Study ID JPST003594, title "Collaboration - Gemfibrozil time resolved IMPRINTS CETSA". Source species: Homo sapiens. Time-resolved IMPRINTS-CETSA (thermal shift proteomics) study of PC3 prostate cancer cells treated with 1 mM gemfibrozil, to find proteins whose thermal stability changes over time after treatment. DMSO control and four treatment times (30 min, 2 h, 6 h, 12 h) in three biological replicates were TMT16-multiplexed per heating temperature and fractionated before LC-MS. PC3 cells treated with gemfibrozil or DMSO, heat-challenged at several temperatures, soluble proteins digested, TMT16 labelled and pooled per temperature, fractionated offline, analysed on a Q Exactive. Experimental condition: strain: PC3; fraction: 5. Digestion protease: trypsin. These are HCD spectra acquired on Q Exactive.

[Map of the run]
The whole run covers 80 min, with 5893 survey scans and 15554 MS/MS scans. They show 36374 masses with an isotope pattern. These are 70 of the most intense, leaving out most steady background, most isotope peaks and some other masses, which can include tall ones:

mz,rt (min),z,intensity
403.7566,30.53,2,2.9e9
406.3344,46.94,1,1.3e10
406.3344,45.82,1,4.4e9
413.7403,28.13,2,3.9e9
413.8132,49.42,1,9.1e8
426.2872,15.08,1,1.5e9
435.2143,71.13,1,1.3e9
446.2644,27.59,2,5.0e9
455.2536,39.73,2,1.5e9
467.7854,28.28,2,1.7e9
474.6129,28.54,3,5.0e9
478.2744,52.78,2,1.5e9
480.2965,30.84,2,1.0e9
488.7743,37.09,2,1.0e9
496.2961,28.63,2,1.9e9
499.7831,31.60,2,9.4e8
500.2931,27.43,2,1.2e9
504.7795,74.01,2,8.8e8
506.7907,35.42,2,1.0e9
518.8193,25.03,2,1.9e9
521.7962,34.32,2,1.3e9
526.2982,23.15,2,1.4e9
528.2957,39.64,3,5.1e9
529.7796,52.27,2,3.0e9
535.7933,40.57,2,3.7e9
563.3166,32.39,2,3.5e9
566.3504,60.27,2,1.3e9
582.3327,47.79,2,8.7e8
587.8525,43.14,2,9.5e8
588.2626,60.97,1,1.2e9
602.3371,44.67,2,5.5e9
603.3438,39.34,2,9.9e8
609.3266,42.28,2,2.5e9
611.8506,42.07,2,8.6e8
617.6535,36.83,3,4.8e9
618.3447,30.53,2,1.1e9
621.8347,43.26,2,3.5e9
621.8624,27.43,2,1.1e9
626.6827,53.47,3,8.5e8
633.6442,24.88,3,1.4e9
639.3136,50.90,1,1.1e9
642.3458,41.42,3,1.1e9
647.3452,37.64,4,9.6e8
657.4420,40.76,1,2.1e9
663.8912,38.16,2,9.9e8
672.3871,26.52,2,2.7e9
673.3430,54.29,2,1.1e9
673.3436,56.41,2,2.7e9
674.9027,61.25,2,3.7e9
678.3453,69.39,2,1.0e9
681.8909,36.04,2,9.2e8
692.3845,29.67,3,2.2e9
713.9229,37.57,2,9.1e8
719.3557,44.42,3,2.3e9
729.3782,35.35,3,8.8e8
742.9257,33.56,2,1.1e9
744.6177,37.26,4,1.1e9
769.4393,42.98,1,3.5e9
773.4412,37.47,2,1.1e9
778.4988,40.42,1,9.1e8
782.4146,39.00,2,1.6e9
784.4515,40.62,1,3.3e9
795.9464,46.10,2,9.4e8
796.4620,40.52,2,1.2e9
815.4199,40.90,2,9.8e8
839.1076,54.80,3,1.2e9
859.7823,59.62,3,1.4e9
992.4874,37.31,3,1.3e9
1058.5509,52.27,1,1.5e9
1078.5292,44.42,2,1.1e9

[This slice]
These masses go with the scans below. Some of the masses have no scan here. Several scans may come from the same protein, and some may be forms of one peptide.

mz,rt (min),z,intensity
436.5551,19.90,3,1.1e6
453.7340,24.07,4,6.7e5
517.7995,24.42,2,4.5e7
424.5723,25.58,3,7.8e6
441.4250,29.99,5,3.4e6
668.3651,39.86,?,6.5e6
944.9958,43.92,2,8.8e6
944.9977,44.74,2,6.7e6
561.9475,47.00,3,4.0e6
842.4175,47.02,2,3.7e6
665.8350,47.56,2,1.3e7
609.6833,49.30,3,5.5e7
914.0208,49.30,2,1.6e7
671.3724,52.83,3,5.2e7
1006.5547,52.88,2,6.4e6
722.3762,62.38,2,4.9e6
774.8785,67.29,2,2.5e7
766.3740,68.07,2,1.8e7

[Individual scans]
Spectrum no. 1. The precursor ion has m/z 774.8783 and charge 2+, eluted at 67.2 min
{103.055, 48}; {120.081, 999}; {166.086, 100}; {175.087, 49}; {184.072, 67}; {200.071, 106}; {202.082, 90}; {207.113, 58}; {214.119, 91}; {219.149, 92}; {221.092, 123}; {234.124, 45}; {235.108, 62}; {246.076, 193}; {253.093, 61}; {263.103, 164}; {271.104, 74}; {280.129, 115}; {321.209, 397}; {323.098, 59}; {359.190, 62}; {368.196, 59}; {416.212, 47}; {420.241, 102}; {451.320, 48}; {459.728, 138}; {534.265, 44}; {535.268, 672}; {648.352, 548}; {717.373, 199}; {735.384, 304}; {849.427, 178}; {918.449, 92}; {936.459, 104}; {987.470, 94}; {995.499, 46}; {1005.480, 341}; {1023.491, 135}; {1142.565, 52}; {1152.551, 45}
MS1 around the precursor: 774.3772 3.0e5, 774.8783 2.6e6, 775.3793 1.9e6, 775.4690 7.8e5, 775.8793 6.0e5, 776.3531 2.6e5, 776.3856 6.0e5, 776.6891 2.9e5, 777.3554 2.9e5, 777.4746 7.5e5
Annotation:
120.081 imm(F)
166.086 y1
184.072 internal SN-18
202.082 internal SN
207.113 internal SF-28
214.119 internal VN
235.108 internal SF
263.103 y2-17
280.129 y2
420.241 b1
535.268 b2
648.352 b3
717.373 b4-18
735.384 b4
849.427 b5
918.449 b6-18
936.459 b6
995.499 a7
1005.480 b7-18
1023.491 b7
1152.551 b8-18
What it could be:
1. (+304.21)-DDISNSSFVNF - 99%
From: Ras-related GTP-binding protein C (RRAGC, Q9HB90)

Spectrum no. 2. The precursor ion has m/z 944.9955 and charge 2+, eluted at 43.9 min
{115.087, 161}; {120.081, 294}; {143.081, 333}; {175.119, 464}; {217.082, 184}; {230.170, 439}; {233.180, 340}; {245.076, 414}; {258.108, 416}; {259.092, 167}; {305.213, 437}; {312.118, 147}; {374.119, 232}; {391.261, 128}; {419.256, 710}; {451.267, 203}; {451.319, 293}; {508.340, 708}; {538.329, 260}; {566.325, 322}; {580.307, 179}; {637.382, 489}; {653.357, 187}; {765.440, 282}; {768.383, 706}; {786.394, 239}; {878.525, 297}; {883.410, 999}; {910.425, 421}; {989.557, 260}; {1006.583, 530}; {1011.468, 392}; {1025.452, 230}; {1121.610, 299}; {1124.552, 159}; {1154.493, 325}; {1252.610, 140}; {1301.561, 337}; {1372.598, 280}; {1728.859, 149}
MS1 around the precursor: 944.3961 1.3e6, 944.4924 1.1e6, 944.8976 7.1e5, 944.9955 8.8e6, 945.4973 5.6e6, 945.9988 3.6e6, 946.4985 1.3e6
Annotation:
120.081 imm(F)
258.108 internal QE
305.213 cleaved tag
391.261 a1
419.256 b1
451.319 y1
508.340 y2
538.329 a2
566.325 b2
637.382 y3
653.357 b3
765.440 y4
768.383 b4
878.525 y5
883.410 b5
989.557 y6-17
1006.583 y6
1011.468 b6
1121.610 y7
1124.552 b7
1252.610 b8
What it could be:
1. (+304.21)-NFSDN(+0.98)QLQEGK(+304.21) - 99%
From: Transgelin-2 (TAGLN2, P37802)

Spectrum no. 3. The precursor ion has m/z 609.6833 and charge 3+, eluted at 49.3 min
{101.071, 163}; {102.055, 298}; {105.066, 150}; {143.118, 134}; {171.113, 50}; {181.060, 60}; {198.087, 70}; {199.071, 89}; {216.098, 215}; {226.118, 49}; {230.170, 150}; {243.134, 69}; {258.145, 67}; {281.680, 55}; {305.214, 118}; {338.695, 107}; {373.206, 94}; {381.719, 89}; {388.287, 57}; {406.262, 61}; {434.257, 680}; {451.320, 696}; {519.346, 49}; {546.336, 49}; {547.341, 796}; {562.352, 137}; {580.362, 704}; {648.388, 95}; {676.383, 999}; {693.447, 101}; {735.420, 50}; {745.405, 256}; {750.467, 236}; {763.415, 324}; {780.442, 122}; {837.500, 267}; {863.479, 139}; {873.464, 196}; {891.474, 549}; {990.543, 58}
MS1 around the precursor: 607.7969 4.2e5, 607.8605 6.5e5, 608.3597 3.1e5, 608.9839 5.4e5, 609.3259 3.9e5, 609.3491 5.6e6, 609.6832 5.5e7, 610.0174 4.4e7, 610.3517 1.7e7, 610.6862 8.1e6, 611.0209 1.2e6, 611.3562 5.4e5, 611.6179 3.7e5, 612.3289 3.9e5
Annotation:
101.071 imm(Q)
102.055 imm(E)
143.118 internal GL-28
171.113 internal GL
198.087 internal SQ-18
216.098 internal SQ
243.134 internal LE
258.145 internal SGL
281.680 y2-18^2
305.214 cleaved tag
406.262 a1
434.257 b1
451.320 y1
519.346 a2
547.341 b2
562.352 y2-18
580.362 y2
648.388 a3
676.383 b3
693.447 y3
735.420 a4
745.405 b4-18
750.467 y4
763.415 b4
837.500 y5
863.479 a5
873.464 b5-18
891.474 b5
990.543 b6
What it could be:
1. (+304.21)-ELESQVSGLEK(+304.21) - 99%
From: Ribosome-binding protein 1 (RRBP1, Q9P2E9)

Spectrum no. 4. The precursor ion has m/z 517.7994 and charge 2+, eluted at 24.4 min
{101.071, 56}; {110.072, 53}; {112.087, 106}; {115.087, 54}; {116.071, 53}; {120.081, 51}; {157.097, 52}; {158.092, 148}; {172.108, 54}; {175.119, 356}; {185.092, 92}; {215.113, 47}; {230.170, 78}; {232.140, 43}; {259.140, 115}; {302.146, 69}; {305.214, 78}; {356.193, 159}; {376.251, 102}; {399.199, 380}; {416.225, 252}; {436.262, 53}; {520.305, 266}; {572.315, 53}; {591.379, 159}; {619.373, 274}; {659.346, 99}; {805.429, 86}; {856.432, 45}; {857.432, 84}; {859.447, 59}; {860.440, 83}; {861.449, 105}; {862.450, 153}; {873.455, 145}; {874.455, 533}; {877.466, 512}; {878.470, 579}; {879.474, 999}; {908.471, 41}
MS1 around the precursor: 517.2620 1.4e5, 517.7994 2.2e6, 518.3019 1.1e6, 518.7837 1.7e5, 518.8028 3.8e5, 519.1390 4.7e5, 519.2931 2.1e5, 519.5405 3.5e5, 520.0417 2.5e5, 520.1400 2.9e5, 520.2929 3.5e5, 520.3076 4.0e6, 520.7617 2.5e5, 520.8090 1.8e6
Annotation:
112.087 imm(R-17)
158.092 y1-17
175.119 y1
215.113 y2-17
232.140 y2
302.146 y3-17
305.214 cleaved tag
376.251 b1
399.199 y4-17
416.225 y4
520.305 b3
572.315 y6
591.379 a4
619.373 b4
659.346 y7
What it could be:
1. (+304.21)-ASGVPSGR - 99%
From: tRNA (guanine(26)-N(2))-dimethyltransferase (TRMT1, Q9NXH9)

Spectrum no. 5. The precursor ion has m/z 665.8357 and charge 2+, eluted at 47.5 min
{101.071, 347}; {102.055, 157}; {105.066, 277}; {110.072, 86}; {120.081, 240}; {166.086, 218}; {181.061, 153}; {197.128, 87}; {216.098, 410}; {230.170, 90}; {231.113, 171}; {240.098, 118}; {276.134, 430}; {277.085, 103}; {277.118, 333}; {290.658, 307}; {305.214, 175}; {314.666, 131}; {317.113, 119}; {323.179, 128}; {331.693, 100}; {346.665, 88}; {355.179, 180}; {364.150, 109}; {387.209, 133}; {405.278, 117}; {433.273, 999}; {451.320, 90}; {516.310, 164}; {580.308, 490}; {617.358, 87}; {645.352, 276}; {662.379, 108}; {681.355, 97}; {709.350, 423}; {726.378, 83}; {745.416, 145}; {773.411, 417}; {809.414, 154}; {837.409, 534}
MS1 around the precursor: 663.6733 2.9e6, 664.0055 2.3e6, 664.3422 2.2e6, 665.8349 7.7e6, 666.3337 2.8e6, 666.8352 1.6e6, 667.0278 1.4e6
Annotation:
101.071 imm(Q)
102.055 imm(E)
120.081 imm(F)
166.086 y1
216.098 internal SQ
276.134 y2-18
277.085 internal M(+15.99)E
277.118 y2-17
305.214 cleaved tag
364.150 y3-17
405.278 a1
433.273 b1
516.310 b2-64
580.308 b2
645.352 b3-64
681.355 a3
709.350 b3
773.411 b4-64
809.414 a4
837.409 b4
What it could be:
1. (+304.21)-QM(+15.99)EQISQF - 99%
From: Transgelin-2 (TAGLN2, P37802) (or a close relative)

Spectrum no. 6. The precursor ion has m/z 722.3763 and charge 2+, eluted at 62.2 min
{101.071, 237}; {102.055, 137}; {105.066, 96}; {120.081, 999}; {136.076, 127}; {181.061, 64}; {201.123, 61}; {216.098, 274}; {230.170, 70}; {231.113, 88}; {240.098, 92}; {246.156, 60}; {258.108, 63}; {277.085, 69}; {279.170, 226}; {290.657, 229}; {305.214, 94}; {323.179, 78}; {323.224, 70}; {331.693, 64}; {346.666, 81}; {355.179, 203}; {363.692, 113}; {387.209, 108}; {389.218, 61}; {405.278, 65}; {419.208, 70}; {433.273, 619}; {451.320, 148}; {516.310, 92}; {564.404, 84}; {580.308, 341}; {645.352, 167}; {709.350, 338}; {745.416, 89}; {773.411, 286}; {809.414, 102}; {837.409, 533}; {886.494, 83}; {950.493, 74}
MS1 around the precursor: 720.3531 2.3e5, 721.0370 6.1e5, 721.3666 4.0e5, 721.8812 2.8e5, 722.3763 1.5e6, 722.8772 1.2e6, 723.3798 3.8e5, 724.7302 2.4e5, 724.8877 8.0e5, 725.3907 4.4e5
Compared with scan 5, this peptide measures about 113.08 Da heavier. Recurring here: that scan's b1, b2, b3 and b4. Shifted by that mass: that scan's y1 to 279.170 (y2 here).
Annotation:
101.071 imm(Q)
102.055 imm(E)
120.081 imm(F)
201.123 internal IS
216.098 internal SQ
240.098 internal EQ-18
258.108 internal EQ
277.085 internal M(+15.99)E
279.170 y2
305.214 cleaved tag
389.218 y3-18
405.278 a1
433.273 b1
516.310 b2-64
580.308 b2
645.352 b3-64
709.350 b3
773.411 b4-64
809.414 a4
837.409 b4
886.494 b5-64
950.493 b5
What it could be:
1. (+304.21)-QM(+15.99)EQISQFL - 99%
From: Transgelin-2 (TAGLN2, P37802) (or a close relative)

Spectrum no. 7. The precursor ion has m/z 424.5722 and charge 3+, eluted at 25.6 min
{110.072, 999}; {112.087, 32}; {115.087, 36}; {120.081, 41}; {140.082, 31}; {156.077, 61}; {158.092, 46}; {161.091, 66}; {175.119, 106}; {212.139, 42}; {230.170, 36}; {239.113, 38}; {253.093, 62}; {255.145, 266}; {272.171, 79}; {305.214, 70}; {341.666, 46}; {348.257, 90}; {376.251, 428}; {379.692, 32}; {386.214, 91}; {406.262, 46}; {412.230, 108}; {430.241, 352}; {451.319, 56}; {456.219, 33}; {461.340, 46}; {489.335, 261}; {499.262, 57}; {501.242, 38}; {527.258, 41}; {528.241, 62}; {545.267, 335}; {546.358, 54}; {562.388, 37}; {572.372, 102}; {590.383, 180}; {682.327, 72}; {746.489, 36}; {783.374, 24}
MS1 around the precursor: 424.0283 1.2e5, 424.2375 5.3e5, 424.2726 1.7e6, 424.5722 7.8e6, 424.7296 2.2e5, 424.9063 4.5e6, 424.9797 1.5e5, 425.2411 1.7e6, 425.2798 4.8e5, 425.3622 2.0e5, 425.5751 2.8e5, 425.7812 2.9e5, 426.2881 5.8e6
Annotation:
110.072 imm(H)
112.087 imm(R-17)
158.092 y1-17
175.119 y1
239.113 internal TH
253.093 internal HN(+0.98)
255.145 y2-17
272.171 y2
305.214 cleaved tag
341.666 y6^2
348.257 a1
376.251 b1
412.230 y4-18
430.241 y4
461.340 a2
489.335 b2
527.258 y5-18
528.241 y5-17
545.267 y5
562.388 a3
572.372 b3-18
590.383 b3
682.327 y6
783.374 y7
What it could be:
1. (+304.21)-ALTHN(+0.98)GTPR - 99%
From: Ras-related GTP-binding protein C (RRAGC, Q9HB90)

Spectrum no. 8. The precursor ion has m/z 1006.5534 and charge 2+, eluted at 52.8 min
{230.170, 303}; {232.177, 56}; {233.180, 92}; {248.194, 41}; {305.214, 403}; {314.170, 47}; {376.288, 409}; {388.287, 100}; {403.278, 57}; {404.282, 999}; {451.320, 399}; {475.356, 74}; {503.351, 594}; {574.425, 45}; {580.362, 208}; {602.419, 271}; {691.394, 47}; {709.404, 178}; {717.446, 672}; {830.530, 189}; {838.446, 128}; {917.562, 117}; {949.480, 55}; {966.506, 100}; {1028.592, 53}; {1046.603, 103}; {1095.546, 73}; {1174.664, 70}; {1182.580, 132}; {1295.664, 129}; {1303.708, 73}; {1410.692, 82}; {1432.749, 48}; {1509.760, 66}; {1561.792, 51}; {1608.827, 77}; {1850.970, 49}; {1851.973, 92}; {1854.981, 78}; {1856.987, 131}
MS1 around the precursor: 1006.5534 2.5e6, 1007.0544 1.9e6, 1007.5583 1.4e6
Annotation:
305.214 cleaved tag
314.170 internal VVD
376.288 a1
404.282 b1
451.320 y1
475.356 a2
503.351 b2
574.425 a3
580.362 y2
602.419 b3
691.394 y3-18
709.404 y3
717.446 b4
830.530 b5
838.446 y4
917.562 b6
949.480 y5-17
966.506 y5
1028.592 b7-18
1046.603 b7
1095.546 y6
1174.664 b8
1182.580 y7
1295.664 y8
1303.708 b9
1410.692 y9
1432.749 b10
1509.760 y10
1561.792 b11
1608.827 y11
What it could be:
1. (+304.21)-VVVDLSEQEEEK(+304.21) - 99%
From: tRNA (guanine(26)-N(2))-dimethyltransferase (TRMT1, Q9NXH9)

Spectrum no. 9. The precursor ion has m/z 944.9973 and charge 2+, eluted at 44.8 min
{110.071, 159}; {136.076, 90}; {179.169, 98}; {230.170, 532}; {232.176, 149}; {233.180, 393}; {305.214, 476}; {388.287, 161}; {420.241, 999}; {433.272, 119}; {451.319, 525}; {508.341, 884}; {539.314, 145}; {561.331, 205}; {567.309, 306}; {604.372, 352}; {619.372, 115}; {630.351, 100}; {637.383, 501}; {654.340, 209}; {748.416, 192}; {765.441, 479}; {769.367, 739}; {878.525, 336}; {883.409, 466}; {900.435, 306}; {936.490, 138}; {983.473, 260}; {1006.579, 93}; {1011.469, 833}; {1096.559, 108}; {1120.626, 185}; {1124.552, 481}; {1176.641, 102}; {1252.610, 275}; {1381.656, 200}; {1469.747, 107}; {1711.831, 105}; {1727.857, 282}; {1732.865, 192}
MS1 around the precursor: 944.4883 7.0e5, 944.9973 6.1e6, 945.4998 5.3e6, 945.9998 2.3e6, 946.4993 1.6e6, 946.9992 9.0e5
Same precursor as scan 2. A modification may sit on another residue here, which would move the fragments between the two sites. Recurring here: that scan's b7, b8, y1, y2, y3, y4, y5 and y6.
Annotation:
305.214 cleaved tag
420.241 b1
451.319 y1
508.341 y2
539.314 a2
567.309 b2
619.372 y3-18
637.383 y3
654.340 b3
748.416 y4-17
765.441 y4
769.367 b4
878.525 y5
883.409 b5
936.490 p-17^2
983.473 a6
1006.579 y6
1011.469 b6
1096.559 a7
1120.626 y7
1124.552 b7
1252.610 b8
1381.656 b9
1469.747 y10
What it could be:
1. (+304.21)-N(+0.98)FSDNQLQEGK(+304.21) - 99%
From: Transgelin-2 (TAGLN2, P37802)

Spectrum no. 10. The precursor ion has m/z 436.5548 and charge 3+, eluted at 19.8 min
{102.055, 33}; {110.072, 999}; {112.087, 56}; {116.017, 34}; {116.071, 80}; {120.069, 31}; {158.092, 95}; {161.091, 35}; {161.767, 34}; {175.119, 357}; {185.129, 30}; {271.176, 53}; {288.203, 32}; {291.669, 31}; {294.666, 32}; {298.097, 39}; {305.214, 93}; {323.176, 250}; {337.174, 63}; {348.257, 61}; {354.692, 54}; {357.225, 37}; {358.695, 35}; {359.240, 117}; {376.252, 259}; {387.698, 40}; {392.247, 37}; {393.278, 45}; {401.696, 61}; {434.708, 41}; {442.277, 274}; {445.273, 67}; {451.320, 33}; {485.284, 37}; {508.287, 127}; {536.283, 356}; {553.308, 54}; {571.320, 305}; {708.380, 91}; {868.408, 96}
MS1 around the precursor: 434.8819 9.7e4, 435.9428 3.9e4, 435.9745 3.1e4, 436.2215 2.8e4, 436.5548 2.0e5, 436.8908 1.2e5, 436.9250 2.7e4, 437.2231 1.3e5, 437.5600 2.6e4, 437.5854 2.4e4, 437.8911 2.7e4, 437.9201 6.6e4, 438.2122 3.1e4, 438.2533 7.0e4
Annotation:
102.055 imm(E)
110.072 imm(H)
112.087 imm(R-17)
158.092 y1-17
175.119 y1
185.129 internal AL
271.176 y2-17
288.203 y2
298.097 internal C(+57.02)H
305.214 cleaved tag
337.174 b3^2
348.257 a1
359.240 y3
376.252 b1
401.696 b4^2
442.277 y4-64
508.287 a2
536.283 b2
571.320 y5-64
708.380 y6-64
868.408 y7-64
What it could be:
1. (+304.21)-AC(+57.02)HEM(+15.99)ALR - 99%
From: tRNA (guanine(26)-N(2))-dimethyltransferase (TRMT1, Q9NXH9)

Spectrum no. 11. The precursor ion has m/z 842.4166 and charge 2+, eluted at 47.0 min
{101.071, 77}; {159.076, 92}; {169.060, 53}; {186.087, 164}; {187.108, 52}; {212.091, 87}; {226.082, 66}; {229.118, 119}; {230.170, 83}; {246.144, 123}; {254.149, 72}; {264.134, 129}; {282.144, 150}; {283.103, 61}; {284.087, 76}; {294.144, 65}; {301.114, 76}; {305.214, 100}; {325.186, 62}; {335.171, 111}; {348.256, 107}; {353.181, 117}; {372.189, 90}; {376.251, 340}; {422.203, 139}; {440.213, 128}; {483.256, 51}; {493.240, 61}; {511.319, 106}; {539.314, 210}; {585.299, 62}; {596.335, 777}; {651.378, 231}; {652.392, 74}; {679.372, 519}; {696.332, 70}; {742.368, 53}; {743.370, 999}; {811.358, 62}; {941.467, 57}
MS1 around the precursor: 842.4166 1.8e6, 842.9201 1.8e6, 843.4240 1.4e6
Annotation:
101.071 imm(Q)
159.076 internal SA
186.087 internal GQ
229.118 y2-17
246.144 y2
264.134 internal PPS-18
282.144 internal PPS
305.214 cleaved tag
348.256 a1
353.181 internal PPSA
376.251 b1
440.213 internal PPSAS
511.319 a2
539.314 b2
596.335 b3
679.372 b4-64
743.370 b4
941.467 y10
What it could be:
1. (+304.21)-AYGM(+15.99)PPSASAGQNL - 90%
From: Adenosine deaminase (ADA, P00813)

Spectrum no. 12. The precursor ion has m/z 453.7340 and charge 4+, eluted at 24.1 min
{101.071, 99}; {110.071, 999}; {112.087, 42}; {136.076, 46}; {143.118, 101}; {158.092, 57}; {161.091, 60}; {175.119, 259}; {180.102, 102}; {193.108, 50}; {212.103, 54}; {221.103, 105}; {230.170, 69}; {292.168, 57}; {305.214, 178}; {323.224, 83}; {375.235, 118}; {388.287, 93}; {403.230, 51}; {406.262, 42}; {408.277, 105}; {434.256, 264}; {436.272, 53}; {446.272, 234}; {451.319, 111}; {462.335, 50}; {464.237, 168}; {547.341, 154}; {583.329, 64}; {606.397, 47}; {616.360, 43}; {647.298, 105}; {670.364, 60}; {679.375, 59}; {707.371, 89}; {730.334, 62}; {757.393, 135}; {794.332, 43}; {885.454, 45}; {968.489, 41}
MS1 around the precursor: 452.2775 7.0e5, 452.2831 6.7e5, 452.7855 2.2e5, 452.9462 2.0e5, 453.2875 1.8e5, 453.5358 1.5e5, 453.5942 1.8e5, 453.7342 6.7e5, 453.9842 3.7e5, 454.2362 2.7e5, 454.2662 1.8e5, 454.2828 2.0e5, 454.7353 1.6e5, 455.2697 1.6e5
Annotation:
101.071 imm(Q)
110.071 imm(H)
112.087 imm(R-17)
158.092 y1-17
175.119 y1
193.108 internal HT(-18.01)-28
212.103 internal T(-18.01)Q
221.103 internal HT(-18.01)
292.168 y5^2
305.214 cleaved tag
375.235 y3
406.262 a1
434.256 b1
446.272 y4
464.237 b5^2
547.341 b2
583.329 y5
670.364 y6
679.375 a3
707.371 b3
757.393 y7
885.454 y8
968.489 y9
What it could be:
1. (+304.21)-ELC(+57.02)HT(-18.01)QSSHASLR - 90%
From: Ribosome-binding protein 1 (RRBP1, Q9P2E9)

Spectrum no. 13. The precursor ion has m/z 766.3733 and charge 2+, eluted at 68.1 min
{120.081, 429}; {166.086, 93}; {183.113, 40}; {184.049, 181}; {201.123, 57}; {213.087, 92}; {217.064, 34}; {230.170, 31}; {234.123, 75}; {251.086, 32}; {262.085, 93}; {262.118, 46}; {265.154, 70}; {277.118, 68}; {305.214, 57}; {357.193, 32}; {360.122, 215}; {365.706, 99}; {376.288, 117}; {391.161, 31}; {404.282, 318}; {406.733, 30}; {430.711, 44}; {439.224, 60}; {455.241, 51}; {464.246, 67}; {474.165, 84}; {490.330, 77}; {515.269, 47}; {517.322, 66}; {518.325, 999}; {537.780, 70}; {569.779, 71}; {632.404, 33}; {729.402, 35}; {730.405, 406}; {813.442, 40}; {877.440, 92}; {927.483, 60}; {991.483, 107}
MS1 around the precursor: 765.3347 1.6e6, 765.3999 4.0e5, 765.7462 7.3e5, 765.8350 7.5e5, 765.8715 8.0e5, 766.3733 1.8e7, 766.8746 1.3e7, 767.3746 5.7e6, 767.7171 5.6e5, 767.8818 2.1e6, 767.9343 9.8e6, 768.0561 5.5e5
Annotation:
120.081 imm(F)
166.086 y1
213.087 internal PD
234.123 internal NF-28
262.085 internal M(+15.99)N
262.118 internal NF
265.154 y2
277.118 internal FE
305.214 cleaved tag
360.122 internal PDM(+15.99)
376.288 a1
391.161 internal NFE
404.282 b1
474.165 internal NPDM(+15.99)
490.330 a2
518.325 b2
730.405 b4
813.442 b5-64
877.440 b5
927.483 b6-64
991.483 b6
What it could be:
1. (+304.21)-VNPDM(+15.99)NFEVF - 99%
From: Ras-related GTP-binding protein C (RRAGC, Q9HB90)

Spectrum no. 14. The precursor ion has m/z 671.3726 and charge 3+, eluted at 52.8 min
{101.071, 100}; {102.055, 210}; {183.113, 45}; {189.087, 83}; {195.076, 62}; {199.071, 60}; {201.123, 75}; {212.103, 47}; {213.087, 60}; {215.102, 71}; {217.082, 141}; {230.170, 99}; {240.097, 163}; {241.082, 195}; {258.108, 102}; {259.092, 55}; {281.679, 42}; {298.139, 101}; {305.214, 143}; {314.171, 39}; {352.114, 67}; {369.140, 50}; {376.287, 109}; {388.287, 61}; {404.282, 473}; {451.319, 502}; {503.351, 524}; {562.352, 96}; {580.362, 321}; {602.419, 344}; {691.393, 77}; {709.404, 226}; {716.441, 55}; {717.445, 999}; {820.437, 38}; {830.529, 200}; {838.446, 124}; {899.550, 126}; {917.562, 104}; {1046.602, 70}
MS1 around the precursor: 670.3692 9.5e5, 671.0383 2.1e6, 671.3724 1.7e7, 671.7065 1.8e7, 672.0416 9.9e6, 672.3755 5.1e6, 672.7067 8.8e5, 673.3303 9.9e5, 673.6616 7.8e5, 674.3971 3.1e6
The same neutral mass as scan 8, at another charge and at about the same time. Shared peaks include that scan's b4, b5, b6, b7, y1, y2, y3 and y4.
Annotation:
101.071 imm(Q)
102.055 imm(E)
183.113 internal LS-18
189.087 internal SE-28
199.071 internal SE-18
201.123 internal LS
215.102 internal VD
217.082 internal SE
240.097 internal EQ-18
241.082 internal EE-18
258.108 internal EQ
259.092 internal EE
281.679 y2-18^2
305.214 cleaved tag
314.171 internal VVD
376.287 a1
404.282 b1
451.319 y1
503.351 b2
562.352 y2-18
580.362 y2
602.419 b3
691.393 y3-18
709.404 y3
717.445 b4
820.437 y4-18
830.529 b5
838.446 y4
899.550 b6-18
917.562 b6
1046.602 b7
What it could be:
1. (+304.21)-VVVDLSEQEEEK(+304.21) - 99%
From: tRNA (guanine(26)-N(2))-dimethyltransferase (TRMT1, Q9NXH9)

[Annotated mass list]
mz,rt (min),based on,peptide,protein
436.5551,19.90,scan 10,(+304.21)-AC(+57.02)HEM(+15.99)ALR,TRMT1
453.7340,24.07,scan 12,(+304.21)-ELC(+57.02)HT(-18.01)QSSHASLR,RRBP1
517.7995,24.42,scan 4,(+304.21)-ASGVPSGR,TRMT1
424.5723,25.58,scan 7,(+304.21)-ALTHN(+0.98)GTPR,RRAGC
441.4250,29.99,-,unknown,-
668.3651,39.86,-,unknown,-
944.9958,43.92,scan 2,(+304.21)-NFSDN(+0.98)QLQEGK(+304.21),TAGLN2
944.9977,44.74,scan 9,(+304.21)-N(+0.98)FSDNQLQEGK(+304.21),TAGLN2
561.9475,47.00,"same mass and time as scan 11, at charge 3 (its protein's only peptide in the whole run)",(+304.21)-AYGM(+15.99)PPSASAGQNL,ADA (rests on one peptide)
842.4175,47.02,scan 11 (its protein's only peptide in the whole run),(+304.21)-AYGM(+15.99)PPSASAGQNL,ADA (rests on one peptide)
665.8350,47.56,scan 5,(+304.21)-QM(+15.99)EQISQF,TAGLN2 (or a close relative)
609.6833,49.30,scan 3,(+304.21)-ELESQVSGLEK(+304.21),RRBP1
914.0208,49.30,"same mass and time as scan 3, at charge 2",(+304.21)-ELESQVSGLEK(+304.21),RRBP1
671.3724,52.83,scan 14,(+304.21)-VVVDLSEQEEEK(+304.21),TRMT1
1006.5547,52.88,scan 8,(+304.21)-VVVDLSEQEEEK(+304.21),TRMT1
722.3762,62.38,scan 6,(+304.21)-QM(+15.99)EQISQFL,TAGLN2 (or a close relative)
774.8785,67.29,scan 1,(+304.21)-DDISNSSFVNF,RRAGC
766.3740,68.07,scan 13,(+304.21)-VNPDM(+15.99)NFEVF,RRAGC

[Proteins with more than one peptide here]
- Scans 1, 7 and 13: 3 peptides of Ras-related GTP-binding protein C (RRAGC, Q9HB90). These scans cover residues 102-112, 167-176 and 388-396 of its 399 residues.
- Scans 2, 5, 6 and 9: 3 peptides of Transgelin-2 (TAGLN2, P37802). These scans cover residues 89-97 and 161-171 of its 199 residues. 2 of the peptides could also come from a close relative.
- Scans 3 and 12: 2 peptides of Ribosome-binding protein 1 (RRBP1, Q9P2E9). These scans cover residues 890-902 and 991-1001 of its 1410 residues.
- Scans 4, 8, 10 and 14: 3 peptides of tRNA (guanine(26)-N(2))-dimethyltransferase (TRMT1, Q9NXH9). These scans cover residues 115-126, 286-293 and 362-369 of its 659 residues.